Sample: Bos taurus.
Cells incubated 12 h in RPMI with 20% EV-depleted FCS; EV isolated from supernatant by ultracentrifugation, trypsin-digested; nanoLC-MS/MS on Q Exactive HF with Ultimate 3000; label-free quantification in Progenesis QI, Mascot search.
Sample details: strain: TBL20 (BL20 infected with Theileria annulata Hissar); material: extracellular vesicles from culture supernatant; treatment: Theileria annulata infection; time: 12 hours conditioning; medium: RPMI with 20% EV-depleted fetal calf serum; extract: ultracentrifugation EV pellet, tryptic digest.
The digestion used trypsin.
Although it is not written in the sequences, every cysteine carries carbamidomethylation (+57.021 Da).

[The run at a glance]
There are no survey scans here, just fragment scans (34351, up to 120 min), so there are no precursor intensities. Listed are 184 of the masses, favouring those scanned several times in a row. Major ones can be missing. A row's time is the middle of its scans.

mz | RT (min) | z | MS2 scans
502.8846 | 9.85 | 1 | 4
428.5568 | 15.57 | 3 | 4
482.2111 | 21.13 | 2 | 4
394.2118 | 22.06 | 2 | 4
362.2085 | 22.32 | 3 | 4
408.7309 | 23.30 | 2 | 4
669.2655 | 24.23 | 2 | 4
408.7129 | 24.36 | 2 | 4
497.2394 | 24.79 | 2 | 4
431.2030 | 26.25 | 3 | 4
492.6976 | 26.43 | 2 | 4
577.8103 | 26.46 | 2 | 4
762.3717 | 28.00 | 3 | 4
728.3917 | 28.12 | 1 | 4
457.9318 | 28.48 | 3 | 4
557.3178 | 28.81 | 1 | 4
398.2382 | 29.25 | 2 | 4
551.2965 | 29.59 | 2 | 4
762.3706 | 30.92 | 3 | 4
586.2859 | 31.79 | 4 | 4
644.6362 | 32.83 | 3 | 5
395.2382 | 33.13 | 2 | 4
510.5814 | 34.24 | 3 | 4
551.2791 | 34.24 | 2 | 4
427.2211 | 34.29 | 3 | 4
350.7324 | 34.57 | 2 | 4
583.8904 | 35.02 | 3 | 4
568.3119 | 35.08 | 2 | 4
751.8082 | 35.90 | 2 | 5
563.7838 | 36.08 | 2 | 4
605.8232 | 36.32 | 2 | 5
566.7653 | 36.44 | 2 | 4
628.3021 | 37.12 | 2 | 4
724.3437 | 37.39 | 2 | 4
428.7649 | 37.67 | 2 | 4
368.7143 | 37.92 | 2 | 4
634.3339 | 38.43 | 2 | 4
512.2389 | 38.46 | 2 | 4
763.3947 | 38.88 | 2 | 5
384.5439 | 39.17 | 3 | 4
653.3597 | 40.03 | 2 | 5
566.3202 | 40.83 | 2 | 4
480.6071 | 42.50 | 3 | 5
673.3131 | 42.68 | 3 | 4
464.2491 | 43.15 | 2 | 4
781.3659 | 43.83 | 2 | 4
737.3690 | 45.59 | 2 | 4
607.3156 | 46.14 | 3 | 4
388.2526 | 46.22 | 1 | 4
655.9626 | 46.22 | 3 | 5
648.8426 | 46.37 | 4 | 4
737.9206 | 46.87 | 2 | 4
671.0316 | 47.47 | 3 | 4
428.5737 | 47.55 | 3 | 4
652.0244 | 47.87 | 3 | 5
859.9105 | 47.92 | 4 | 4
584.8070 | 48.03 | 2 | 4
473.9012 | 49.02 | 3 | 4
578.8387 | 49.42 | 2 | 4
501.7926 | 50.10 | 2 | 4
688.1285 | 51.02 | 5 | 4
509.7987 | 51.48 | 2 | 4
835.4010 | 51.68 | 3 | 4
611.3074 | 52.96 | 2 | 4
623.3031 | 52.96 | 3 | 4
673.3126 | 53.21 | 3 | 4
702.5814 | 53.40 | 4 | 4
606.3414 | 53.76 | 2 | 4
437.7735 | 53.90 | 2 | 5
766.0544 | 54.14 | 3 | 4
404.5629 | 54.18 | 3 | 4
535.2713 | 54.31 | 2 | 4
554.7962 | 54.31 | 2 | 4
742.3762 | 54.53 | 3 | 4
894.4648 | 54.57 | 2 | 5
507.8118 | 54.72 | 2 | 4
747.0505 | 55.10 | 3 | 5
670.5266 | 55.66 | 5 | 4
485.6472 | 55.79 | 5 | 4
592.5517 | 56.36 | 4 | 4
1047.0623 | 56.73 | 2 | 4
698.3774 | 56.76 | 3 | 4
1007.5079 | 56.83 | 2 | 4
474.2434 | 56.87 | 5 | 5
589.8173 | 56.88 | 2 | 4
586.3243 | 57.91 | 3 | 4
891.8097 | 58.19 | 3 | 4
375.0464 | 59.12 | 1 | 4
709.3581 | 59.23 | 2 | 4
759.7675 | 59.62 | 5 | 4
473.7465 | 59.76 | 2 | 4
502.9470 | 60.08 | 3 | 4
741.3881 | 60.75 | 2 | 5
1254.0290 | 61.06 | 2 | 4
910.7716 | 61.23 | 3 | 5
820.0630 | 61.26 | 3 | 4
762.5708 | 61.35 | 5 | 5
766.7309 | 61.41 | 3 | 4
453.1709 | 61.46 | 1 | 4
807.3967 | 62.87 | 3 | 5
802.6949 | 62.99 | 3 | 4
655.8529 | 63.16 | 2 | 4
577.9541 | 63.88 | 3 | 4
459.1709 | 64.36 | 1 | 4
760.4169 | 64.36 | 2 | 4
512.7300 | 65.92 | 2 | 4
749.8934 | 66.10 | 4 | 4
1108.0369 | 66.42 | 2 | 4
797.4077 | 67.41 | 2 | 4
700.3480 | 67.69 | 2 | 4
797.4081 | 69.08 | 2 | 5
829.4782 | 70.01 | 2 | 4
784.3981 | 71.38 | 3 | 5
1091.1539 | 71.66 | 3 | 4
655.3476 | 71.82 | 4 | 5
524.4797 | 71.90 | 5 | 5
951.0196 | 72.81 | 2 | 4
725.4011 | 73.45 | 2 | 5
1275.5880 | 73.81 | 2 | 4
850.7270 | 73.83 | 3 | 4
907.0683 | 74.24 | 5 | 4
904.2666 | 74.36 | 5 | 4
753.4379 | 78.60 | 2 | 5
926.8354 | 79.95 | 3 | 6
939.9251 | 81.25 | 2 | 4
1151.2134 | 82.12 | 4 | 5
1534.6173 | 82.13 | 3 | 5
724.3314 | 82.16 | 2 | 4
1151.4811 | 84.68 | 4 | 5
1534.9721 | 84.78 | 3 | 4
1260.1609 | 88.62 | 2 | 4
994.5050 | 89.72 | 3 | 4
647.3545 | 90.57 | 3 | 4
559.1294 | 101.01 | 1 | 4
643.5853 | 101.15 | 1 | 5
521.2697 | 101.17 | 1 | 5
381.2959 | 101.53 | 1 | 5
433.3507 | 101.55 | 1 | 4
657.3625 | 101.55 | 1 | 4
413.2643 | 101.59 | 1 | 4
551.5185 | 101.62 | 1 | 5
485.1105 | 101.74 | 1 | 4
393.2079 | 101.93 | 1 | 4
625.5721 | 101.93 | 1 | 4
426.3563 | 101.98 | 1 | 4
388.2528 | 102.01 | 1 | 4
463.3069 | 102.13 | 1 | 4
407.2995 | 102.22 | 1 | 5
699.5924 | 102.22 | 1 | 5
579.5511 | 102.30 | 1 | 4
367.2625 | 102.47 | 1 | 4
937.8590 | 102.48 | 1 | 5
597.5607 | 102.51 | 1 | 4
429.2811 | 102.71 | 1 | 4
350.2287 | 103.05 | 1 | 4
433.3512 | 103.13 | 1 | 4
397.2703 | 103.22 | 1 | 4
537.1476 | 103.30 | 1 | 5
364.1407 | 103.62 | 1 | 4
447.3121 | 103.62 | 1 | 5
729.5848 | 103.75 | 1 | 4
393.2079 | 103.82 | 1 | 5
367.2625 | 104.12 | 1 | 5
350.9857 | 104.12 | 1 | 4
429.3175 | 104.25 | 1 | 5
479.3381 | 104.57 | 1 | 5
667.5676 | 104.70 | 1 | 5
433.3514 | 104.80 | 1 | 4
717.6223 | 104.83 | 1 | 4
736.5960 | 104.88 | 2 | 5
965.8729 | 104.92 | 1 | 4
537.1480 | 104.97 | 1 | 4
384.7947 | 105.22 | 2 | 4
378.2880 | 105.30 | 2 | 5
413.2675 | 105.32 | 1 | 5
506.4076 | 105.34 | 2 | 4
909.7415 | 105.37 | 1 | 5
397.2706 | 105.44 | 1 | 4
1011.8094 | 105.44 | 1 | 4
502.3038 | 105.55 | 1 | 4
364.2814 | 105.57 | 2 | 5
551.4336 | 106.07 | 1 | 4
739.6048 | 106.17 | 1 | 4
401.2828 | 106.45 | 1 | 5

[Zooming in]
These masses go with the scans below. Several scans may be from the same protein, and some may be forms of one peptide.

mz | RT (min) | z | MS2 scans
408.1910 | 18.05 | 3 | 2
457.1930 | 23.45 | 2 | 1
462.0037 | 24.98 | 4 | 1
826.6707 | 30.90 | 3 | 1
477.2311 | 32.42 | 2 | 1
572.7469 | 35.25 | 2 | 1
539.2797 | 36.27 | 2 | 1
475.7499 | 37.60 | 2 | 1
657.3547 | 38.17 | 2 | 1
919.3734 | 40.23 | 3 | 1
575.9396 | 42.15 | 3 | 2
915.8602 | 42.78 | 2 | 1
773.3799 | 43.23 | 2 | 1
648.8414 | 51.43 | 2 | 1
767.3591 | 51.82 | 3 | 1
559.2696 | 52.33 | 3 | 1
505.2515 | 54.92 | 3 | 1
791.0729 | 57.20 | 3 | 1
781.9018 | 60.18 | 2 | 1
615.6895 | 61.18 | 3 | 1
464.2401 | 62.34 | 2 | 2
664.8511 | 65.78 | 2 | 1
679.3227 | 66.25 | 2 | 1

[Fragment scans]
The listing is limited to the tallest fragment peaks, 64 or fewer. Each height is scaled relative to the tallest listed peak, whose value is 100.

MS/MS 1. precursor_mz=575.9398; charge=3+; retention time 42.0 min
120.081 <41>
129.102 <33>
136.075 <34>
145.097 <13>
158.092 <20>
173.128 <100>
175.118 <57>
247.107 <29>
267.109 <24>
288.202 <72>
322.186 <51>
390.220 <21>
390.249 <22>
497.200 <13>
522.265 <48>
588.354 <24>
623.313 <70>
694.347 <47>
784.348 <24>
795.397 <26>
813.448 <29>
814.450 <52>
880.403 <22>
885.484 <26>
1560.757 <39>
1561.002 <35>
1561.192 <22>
Top candidate: SITEHESFTATAEFR
Probability: 99%
Protein: small monomeric GTPase (RALB, F6PWS3)
Assigned peaks: 120.081 -> F immonium, 158.092 -> y1-NH3, 173.128 -> a2, 175.118 -> y1, 267.109 -> internal EH, 322.186 -> y2, 497.200 -> internal TEHE, 522.265 -> y4, 623.313 -> y5, 694.347 -> y6, 784.348 -> b7, 795.397 -> y7

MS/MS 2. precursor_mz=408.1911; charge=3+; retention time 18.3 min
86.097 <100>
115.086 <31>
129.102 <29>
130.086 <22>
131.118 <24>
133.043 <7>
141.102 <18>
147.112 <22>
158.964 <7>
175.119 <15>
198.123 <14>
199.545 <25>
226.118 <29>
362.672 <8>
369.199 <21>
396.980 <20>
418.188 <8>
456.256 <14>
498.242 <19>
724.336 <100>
Top candidate: unknown

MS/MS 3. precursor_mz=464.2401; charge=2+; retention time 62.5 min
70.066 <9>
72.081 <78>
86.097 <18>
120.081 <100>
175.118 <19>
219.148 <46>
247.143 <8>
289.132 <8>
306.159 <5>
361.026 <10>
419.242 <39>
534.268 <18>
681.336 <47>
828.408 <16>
Top candidate: VFFDLMR
Probability: 99%
Protein: small monomeric GTPase (RALB, F6PWS3)
Assigned peaks: 72.081 -> V immonium, 86.097 -> L/I immonium, 120.081 -> F immonium, 175.118 -> y1, 219.148 -> a2, 247.143 -> b2, 289.132 -> y2-NH3, 306.159 -> y2, 419.242 -> y3, 534.268 -> y4, 681.336 -> y5, 828.408 -> y6

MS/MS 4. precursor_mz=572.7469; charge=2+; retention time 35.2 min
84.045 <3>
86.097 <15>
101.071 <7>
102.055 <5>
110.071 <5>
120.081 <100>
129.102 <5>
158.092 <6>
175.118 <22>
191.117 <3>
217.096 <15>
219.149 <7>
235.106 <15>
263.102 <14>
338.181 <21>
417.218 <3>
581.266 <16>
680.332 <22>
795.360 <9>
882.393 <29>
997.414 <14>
Top candidate: FDSDVNEYR
Probability: 99%
Protein: MHC class II (BoLA-DQB, Q30311)
Assigned peaks: 84.045 -> E-H2O immonium, 102.055 -> E immonium, 120.081 -> F immonium, 158.092 -> y1-NH3, 175.118 -> y1, 235.106 -> a2, 263.102 -> b2, 338.181 -> y2, 581.266 -> y4, 680.332 -> y5, 795.360 -> y6, 882.393 -> y7, 997.414 -> y8

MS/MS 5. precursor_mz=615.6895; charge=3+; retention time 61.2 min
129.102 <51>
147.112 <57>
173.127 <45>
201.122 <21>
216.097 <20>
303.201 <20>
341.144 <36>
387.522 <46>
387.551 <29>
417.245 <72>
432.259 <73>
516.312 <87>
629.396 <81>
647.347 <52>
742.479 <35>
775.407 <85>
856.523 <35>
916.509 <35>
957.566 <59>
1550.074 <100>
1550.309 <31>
Top candidate: KGFVSQQLTNLLVNGVK
Probability: 99%
Protein: Arginine--tRNA ligase, cytoplasmic (RARS1, A7YW98)
Assigned peaks: 129.102 -> y1-H2O, 147.112 -> y1, 216.097 -> internal SQ, 303.201 -> y3, 417.245 -> y4, 432.259 -> b4, 516.312 -> y5, 629.396 -> y6, 647.347 -> b6, 742.479 -> y7, 775.407 -> b7, 856.523 -> y8, 957.566 -> y9

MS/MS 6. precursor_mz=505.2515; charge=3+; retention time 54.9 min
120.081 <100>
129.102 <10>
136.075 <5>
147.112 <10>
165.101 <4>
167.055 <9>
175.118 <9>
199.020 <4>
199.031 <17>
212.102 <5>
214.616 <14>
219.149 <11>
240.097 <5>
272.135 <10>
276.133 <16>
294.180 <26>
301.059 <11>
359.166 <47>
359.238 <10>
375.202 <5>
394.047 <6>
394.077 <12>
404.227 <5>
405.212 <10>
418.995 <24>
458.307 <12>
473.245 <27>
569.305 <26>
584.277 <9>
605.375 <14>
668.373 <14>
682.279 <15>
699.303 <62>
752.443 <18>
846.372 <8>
Top candidate: RDSPQDFVFQFK
Probability: 99%
Protein: MHC class II (BoLA-DQB, Q30311)
Assigned peaks: 120.081 -> F immonium, 129.102 -> y1-H2O, 147.112 -> y1, 272.135 -> b2, 276.133 -> internal FQ, 294.180 -> y2, 359.166 -> b3, 375.202 -> internal VFQ, 404.227 -> y3-H2O, 405.212 -> y3-NH3, 569.305 -> y4, 584.277 -> b5, 668.373 -> y5, 682.279 -> b6-NH3, 699.303 -> b6, 846.372 -> b7

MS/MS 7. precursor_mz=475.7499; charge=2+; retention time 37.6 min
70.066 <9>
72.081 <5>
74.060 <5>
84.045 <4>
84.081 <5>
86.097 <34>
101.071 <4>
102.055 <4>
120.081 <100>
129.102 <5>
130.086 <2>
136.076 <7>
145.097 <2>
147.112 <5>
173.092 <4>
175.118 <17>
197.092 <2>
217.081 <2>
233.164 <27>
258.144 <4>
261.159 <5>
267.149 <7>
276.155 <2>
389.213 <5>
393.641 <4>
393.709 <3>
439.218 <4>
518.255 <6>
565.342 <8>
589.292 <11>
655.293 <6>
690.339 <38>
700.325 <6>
Top candidate: FLTAEVDR
Probability: 99%
Protein: Arginine--tRNA ligase, cytoplasmic (RARS1, A7YW98)
Assigned peaks: 72.081 -> V immonium, 74.060 -> T immonium, 84.045 -> E-H2O immonium, 86.097 -> L/I immonium, 102.055 -> E immonium, 120.081 -> F immonium, 145.097 -> internal TA-CO, 173.092 -> internal TA, 175.118 -> y1, 233.164 -> a2, 261.159 -> b2, 389.213 -> y3, 518.255 -> y4, 589.292 -> y5, 690.339 -> y6

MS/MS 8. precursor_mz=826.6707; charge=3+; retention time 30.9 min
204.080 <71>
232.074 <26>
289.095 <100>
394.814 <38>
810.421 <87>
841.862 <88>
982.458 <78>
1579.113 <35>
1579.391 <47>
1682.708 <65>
Top candidate: CAGYDTQPEDACQGDSGGPHVTR
Probability: 60%
Protein: Coagulation factor X (F10, P00743), if the peptide is right
Assigned peaks: 204.080 -> a2, 232.074 -> b2, 289.095 -> b3, 810.421 -> y8, 841.862 -> y16^2+, 982.458 -> y10, 1682.708 -> y16

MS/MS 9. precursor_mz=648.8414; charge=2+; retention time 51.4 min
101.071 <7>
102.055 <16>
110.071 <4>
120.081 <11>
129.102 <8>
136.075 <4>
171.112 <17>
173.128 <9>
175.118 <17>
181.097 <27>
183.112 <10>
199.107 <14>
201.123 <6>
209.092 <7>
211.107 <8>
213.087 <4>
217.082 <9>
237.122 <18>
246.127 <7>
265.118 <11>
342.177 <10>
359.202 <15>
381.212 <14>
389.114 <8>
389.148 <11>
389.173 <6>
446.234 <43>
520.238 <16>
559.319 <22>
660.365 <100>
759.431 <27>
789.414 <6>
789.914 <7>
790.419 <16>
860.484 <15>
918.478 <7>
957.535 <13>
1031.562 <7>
Top candidate: [-17.0265]-QVEPTVTISPSR
Probability: 99%
Protein: MHC class II (BoLA-DQB, Q30311)
Assigned peaks: 101.071 -> Q immonium, 102.055 -> E immonium, 171.112 -> internal PT-CO, 173.128 -> internal TV-CO, 175.118 -> y1, 181.097 -> internal PT-H2O, 183.112 -> a2, 199.107 -> internal PT, 201.123 -> internal TV, 211.107 -> b2, 342.177 -> y3-NH3, 359.202 -> y3, 446.234 -> y4, 520.238 -> b5-H2O, 559.319 -> y5, 660.365 -> y6, 759.431 -> y7, 860.484 -> y8, 957.535 -> y9

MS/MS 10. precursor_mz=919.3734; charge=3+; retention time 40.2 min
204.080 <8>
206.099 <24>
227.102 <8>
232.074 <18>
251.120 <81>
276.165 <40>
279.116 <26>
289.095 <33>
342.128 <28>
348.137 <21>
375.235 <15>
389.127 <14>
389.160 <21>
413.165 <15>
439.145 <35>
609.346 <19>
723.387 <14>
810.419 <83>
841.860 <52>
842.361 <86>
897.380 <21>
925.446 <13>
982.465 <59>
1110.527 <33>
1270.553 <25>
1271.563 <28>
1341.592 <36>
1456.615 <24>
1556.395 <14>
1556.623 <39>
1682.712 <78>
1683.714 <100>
Top candidate: MFCAGYDTQPEDACQGDSGGPHVTR
Probability: 99%
Protein: Coagulation factor X (F10, P00743)
Assigned peaks: 204.080 -> internal CA-CO, 227.102 -> internal PE, 232.074 -> internal CA, 251.120 -> a2, 276.165 -> y2, 279.116 -> b2, 289.095 -> internal CQ, 342.128 -> internal PED, 375.235 -> y3, 413.165 -> internal PEDA, 439.145 -> b3, 609.346 -> y5, 723.387 -> y7, 810.419 -> y8, 841.860 -> y16^2+, 842.361 -> y16^2+ isotope, 897.380 -> y17-NH3^2+, 925.446 -> y9, 982.465 -> y10, 1110.527 -> y11, 1270.553 -> y12, 1271.563 -> y12 isotope, 1341.592 -> y13, 1456.615 -> y14, 1682.712 -> y16, 1683.714 -> y16 isotope

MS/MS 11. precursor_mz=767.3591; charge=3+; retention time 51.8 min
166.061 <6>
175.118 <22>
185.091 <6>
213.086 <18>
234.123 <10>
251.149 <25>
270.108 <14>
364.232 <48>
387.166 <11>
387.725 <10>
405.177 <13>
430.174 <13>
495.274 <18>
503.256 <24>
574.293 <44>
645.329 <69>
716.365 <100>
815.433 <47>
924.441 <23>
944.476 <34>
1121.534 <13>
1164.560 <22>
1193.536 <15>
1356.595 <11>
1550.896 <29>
Top candidate: IHIMPSMNPDGYEVAAAAQER
Probability: 99%
Protein: Carboxypeptidase N catalytic chain (CPN1, Q2KJ83)
Assigned peaks: 175.118 -> y1, 185.091 -> internal PS, 213.086 -> internal PD, 251.149 -> b2, 270.108 -> internal PDG, 364.232 -> b3, 430.174 -> internal PSMN, 495.274 -> b4, 503.256 -> y4, 574.293 -> y5, 645.329 -> y6, 716.365 -> y7, 815.433 -> y8, 924.441 -> b8, 944.476 -> y9, 1164.560 -> y11, 1193.536 -> b11, 1356.595 -> b12

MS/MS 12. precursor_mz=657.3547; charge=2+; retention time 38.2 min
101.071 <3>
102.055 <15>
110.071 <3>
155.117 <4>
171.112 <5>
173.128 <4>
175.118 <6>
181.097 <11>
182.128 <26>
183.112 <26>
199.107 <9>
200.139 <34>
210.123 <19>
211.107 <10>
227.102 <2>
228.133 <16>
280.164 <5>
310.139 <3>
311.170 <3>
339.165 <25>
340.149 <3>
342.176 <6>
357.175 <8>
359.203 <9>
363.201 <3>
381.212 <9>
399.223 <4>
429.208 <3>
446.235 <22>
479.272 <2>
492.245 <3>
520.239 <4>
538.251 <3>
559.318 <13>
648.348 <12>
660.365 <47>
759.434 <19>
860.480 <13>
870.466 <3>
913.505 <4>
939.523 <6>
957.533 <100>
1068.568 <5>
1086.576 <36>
Relative to scan 9, the neutral mass is about 17.03 Da heavier. The peaks in common include scan 9's y1, y3, y4, y5, y6, y7, y8 and y9. Moved by the same mass: scan 9's b2 to 228.133.
Top candidate: QVEPTVTISPSR
Probability: 99%
Protein: MHC class II (BoLA-DQB, Q30311)
Assigned peaks: 101.071 -> a1, 102.055 -> E immonium, 171.112 -> internal PT-CO, 175.118 -> y1, 181.097 -> internal PT-H2O, 199.107 -> internal PT, 200.139 -> a2, 210.123 -> b2-H2O, 211.107 -> b2-NH3, 227.102 -> internal EP, 228.133 -> b2, 339.165 -> b3-H2O, 340.149 -> b3-NH3, 342.176 -> y3-NH3, 357.175 -> b3, 359.203 -> y3, 399.223 -> internal PTVT, 429.208 -> y4-NH3, 446.235 -> y4, 479.272 -> y9^2+, 538.251 -> b5-NH3, 559.318 -> y5, 648.348 -> prec-H2O^2+, 660.365 -> y6, 759.434 -> y7, 860.480 -> y8, 939.523 -> y9-H2O, 957.533 -> y9, 1068.568 -> y10-H2O, 1086.576 -> y10

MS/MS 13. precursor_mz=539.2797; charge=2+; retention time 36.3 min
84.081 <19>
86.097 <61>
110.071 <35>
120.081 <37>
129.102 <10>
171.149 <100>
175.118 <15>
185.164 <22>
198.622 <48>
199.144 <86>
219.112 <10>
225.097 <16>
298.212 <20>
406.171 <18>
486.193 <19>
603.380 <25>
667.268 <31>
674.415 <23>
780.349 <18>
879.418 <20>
Top candidate: VVVLSSSHSY
Probability: 85%
Protein: Proteasome assembly chaperone 2 (PSMG2, Q2NL24)
Assigned peaks: 86.097 -> L/I immonium, 110.071 -> H immonium, 171.149 -> a2, 199.144 -> b2, 225.097 -> internal SH, 298.212 -> b3, 406.171 -> y3, 667.268 -> y6, 780.349 -> y7, 879.418 -> y8

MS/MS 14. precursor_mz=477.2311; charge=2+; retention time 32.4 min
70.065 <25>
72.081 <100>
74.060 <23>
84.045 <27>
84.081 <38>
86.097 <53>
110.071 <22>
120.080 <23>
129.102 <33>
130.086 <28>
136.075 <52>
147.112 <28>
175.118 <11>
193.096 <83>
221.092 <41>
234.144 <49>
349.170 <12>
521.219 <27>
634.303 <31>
Top candidate: GYVLGDDSK
Probability: 99%
Protein: Coagulation factor X (F10, P00743)
Assigned peaks: 72.081 -> V immonium, 84.081 -> K-NH3 immonium, 86.097 -> L/I immonium, 129.102 -> y1-H2O, 130.086 -> y1-NH3, 136.075 -> Y immonium, 147.112 -> y1, 193.096 -> a2, 221.092 -> b2, 234.144 -> y2, 349.170 -> y3, 521.219 -> y5, 634.303 -> y6

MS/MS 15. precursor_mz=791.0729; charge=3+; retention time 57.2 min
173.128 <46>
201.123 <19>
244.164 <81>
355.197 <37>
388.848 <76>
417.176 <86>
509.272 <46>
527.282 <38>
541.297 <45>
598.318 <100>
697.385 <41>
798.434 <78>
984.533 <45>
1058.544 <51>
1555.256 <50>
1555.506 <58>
Top candidate: TVTATAPGFDPETVSVTVGPAEPK
Probability: 90%
Protein: Carboxypeptidase N catalytic chain (CPN1, Q2KJ83)
Assigned peaks: 173.128 -> a2, 201.123 -> b2, 244.164 -> y2, 355.197 -> b4-H2O, 417.176 -> internal PGFD, 527.282 -> b6-H2O, 541.297 -> y5, 598.318 -> y6, 697.385 -> y7, 798.434 -> y8, 984.533 -> y10

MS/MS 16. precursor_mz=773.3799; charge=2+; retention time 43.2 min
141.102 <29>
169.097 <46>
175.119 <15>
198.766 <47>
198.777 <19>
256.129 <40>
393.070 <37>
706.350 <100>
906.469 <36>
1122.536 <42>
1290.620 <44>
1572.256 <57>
Top candidate: PASPATDTVPAFSER
Probability: 90%
Protein: Staphylococcal nuclease domain-containing protein 1 (SND1, Q863B3)
Assigned peaks: 141.102 -> a2, 169.097 -> b2, 175.119 -> y1, 256.129 -> b3, 706.350 -> y6, 906.469 -> y8, 1122.536 -> y10, 1290.620 -> y12

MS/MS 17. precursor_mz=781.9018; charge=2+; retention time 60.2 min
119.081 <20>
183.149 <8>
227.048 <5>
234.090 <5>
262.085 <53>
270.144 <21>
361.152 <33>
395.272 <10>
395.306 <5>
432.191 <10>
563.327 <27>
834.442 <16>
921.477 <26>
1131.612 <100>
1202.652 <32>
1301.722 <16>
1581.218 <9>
Top candidate: NM[+15.9949]VAVQEVISSLEK
Probability: 60%
Protein: Mediator of RNA polymerase II transcription subunit 26 (MED26, A5PK23), if the peptide is right
Assigned peaks: 234.090 -> a2, 262.085 -> b2, 361.152 -> b3, 432.191 -> b4, 1131.612 -> y10, 1202.652 -> y11, 1301.722 -> y12

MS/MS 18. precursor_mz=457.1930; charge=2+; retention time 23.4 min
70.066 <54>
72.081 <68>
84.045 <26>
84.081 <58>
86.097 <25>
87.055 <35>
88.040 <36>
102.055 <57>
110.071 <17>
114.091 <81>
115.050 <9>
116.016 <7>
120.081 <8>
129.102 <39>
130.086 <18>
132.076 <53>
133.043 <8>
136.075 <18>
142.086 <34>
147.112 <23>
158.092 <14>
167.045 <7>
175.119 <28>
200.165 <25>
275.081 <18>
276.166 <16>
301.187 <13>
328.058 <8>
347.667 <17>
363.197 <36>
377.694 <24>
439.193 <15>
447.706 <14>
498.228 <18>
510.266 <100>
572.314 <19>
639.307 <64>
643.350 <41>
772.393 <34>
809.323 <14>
Top candidate: NCEFSTR
Probability: 99%
Protein: Coagulation factor X (F10, P00743)
Assigned peaks: 84.045 -> E-H2O immonium, 87.055 -> a1, 102.055 -> E immonium, 120.081 -> F immonium, 133.043 -> C(cam) immonium, 158.092 -> y1-NH3, 175.119 -> y1, 275.081 -> b2, 276.166 -> y2, 363.197 -> y3, 510.266 -> y4, 639.307 -> y5

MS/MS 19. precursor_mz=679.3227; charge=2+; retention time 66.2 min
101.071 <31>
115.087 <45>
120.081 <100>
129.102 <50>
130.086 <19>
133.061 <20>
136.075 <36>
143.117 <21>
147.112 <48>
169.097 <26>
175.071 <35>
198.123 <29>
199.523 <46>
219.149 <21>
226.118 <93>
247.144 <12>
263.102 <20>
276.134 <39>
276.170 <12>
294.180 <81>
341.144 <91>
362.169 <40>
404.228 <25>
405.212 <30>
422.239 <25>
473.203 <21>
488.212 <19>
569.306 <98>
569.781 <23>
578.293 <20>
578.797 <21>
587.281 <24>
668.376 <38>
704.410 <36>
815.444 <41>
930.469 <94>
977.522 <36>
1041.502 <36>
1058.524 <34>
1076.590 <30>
Compared with scan 6, the neutral mass is about 156.10 Da lighter. Recurring here: scan 6's y1, y2, y4 and y5.
Top candidate: DSPQDFVFQFK
Probability: 99%
Protein: MHC class II (BoLA-DQB, Q30311)
Assigned peaks: 101.071 -> Q immonium, 120.081 -> F immonium, 129.102 -> y1-H2O, 130.086 -> y1-NH3, 147.112 -> y1, 175.071 -> a2, 198.123 -> internal PQ-CO, 219.149 -> internal FV-CO, 226.118 -> internal PQ, 247.144 -> internal FV, 263.102 -> internal DF, 276.134 -> internal FQ, 276.170 -> y2-H2O, 294.180 -> y2, 341.144 -> internal PQD, 362.169 -> internal DFV, 404.228 -> y3-H2O, 405.212 -> y3-NH3, 422.239 -> y3, 488.212 -> internal PQDF, 569.306 -> y4, 569.781 -> y9-NH3^2+, 578.293 -> y9^2+, 578.797 -> y9^2+ isotope, 587.281 -> internal PQDFV, 668.376 -> y5, 815.444 -> y6, 930.469 -> y7, 1041.502 -> y8-NH3, 1058.524 -> y8

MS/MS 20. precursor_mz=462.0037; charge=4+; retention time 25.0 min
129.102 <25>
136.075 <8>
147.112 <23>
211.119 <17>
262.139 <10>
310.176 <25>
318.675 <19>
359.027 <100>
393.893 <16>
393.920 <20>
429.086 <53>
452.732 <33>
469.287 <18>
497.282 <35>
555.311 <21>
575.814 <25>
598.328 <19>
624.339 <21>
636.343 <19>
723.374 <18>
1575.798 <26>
Top candidate: ARPTATPPRPSGTPPVDK
Probability: 90%
Protein: Microtubule-associated protein 4 (MAP4, P36225)
Assigned peaks: 129.102 -> y1-H2O, 147.112 -> y1, 211.119 -> b2-NH3, 262.139 -> y2, 469.287 -> a5, 497.282 -> b5, 555.311 -> y5, 575.814 -> y11^2+, 598.328 -> b6, 624.339 -> y12^2+

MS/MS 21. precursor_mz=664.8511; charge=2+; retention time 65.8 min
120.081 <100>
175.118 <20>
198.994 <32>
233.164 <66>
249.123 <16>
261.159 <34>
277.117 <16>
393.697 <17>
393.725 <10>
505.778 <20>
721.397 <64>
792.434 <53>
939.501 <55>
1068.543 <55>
Top candidate: LFEFAGYNVLR
Probability: 99%
Protein: Arginine--tRNA ligase, cytoplasmic (RARS1, A7YW98)
Assigned peaks: 120.081 -> F immonium, 175.118 -> y1, 233.164 -> a2, 249.123 -> internal FE-CO, 261.159 -> b2, 277.117 -> internal FE, 721.397 -> y6, 792.434 -> y7, 939.501 -> y8, 1068.543 -> y9

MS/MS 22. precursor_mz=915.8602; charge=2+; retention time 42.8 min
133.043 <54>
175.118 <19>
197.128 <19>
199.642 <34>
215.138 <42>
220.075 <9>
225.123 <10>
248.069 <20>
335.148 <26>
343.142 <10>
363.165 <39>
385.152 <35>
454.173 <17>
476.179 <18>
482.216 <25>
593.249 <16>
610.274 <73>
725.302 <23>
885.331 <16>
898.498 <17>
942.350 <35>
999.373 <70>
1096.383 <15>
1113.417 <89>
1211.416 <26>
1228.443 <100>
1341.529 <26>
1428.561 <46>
Top candidate: EICSLDNGGCDQFCR
Probability: 99%
Protein: Coagulation factor X (F10, P00743)
Assigned peaks: 133.043 -> C(cam) immonium, 175.118 -> y1, 215.138 -> a2, 220.075 -> internal CS-CO, 225.123 -> b2-H2O, 248.069 -> internal CS, 335.148 -> y2, 385.152 -> b3-H2O, 476.179 -> internal CSLD, 482.216 -> y3, 593.249 -> y4-NH3, 610.274 -> y4, 725.302 -> y5, 885.331 -> y6, 942.350 -> y7, 999.373 -> y8, 1096.383 -> y9-NH3, 1113.417 -> y9, 1211.416 -> y10-NH3, 1228.443 -> y10, 1341.529 -> y11, 1428.561 -> y12

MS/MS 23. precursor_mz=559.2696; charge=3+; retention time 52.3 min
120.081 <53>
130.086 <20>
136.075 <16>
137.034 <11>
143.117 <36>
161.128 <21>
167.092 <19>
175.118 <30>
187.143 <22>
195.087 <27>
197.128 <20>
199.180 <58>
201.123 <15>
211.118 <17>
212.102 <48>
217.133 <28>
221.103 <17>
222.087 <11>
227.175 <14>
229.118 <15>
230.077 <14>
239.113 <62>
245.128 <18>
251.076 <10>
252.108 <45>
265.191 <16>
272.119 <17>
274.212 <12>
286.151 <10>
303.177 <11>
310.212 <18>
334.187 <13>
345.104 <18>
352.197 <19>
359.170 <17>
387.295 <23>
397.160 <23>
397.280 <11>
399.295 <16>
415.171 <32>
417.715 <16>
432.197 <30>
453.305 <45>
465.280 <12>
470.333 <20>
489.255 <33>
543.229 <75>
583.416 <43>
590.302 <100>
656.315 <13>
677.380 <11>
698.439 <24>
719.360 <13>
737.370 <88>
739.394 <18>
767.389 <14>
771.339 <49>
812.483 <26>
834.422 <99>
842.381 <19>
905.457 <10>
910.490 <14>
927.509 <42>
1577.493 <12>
Top candidate: HNYQLDAPFTWQR
Probability: 90%
Close rivals: HNYQVEAPFTWQR, probability 5%
The fragments do not clearly separate these candidates.
Protein: MHC class II (BoLA-DQB, Q30311)
Assigned peaks (first sequence): 120.081 -> F immonium, 136.075 -> Y immonium, 175.118 -> y1, 201.123 -> internal LD-CO, 229.118 -> internal LD, 245.128 -> y3^2+, 252.108 -> b2, 272.119 -> b4^2+, 286.151 -> y2-NH3, 303.177 -> y2, 397.160 -> b3-H2O, 415.171 -> b3, 417.715 -> y6^2+, 489.255 -> y3, 543.229 -> b4, 590.302 -> y4, 656.315 -> b5, 719.360 -> y5-H2O, 737.370 -> y5, 771.339 -> b6, 834.422 -> y6, 842.381 -> b7, 905.457 -> y7

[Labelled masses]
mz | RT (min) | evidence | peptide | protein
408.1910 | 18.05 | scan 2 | unlabelled | -
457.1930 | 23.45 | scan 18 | NCEFSTR | F10
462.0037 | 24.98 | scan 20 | ARPTATPPRPSGTPPVDK | MAP4
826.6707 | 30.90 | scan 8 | CAGYDTQPEDACQGDSGGPHVTR (uncertain) | F10, if the peptide is right
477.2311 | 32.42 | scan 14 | GYVLGDDSK | F10
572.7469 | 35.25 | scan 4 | FDSDVNEYR | BoLA-DQB
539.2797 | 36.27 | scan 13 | VVVLSSSHSY | PSMG2
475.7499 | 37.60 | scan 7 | FLTAEVDR | RARS1
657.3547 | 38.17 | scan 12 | QVEPTVTISPSR | BoLA-DQB
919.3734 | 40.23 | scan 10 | MFCAGYDTQPEDACQGDSGGPHVTR | F10
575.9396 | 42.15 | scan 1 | SITEHESFTATAEFR | RALB
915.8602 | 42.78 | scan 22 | EICSLDNGGCDQFCR | F10
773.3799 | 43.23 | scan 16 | PASPATDTVPAFSER | SND1
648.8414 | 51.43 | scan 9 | [-17.0265]-QVEPTVTISPSR | BoLA-DQB
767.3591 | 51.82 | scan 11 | IHIMPSMNPDGYEVAAAAQER | CPN1
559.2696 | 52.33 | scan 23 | HNYQLDAPFTWQR | BoLA-DQB
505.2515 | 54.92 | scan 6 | RDSPQDFVFQFK | BoLA-DQB
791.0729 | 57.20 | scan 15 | TVTATAPGFDPETVSVTVGPAEPK | CPN1
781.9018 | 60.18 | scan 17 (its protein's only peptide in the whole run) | NM[+15.9949]VAVQEVISSLEK (uncertain) | MED26, if the peptide is right (rests on one peptide)
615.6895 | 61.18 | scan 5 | KGFVSQQLTNLLVNGVK | RARS1
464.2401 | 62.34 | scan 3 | VFFDLMR | RALB
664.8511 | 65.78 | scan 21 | LFEFAGYNVLR | RARS1
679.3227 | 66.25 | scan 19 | DSPQDFVFQFK | BoLA-DQB

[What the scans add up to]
- Scans 1 and 3: 2 peptides of small monomeric GTPase (RALB, F6PWS3). These scans cover residues 308-322 and 382-388 of its 420 residues.
- Scans 4, 6, 9, 12, 19 and 23: 5 peptides of MHC class II (BoLA-DQB, Q30311). These scans cover residues 33-44, 72-80 and 113-137 of its 261 residues.
- Scans 5, 7 and 21: 3 peptides of Arginine--tRNA ligase, cytoplasmic (RARS1, A7YW98). These scans cover residues 21-28, 168-184 and 224-234 of its 660 residues.
- Scans 10, 14, 18 and 22: 4 peptides of Coagulation factor X (F10, P00743). These scans cover residues 120-141, 154-162 and 401-425 of its 492 residues. Scan 8 may belong here too.
- Scans 11 and 15: 2 peptides of Carboxypeptidase N catalytic chain (CPN1, Q2KJ83). These scans cover residues 122-142 and 386-409 of its 462 residues.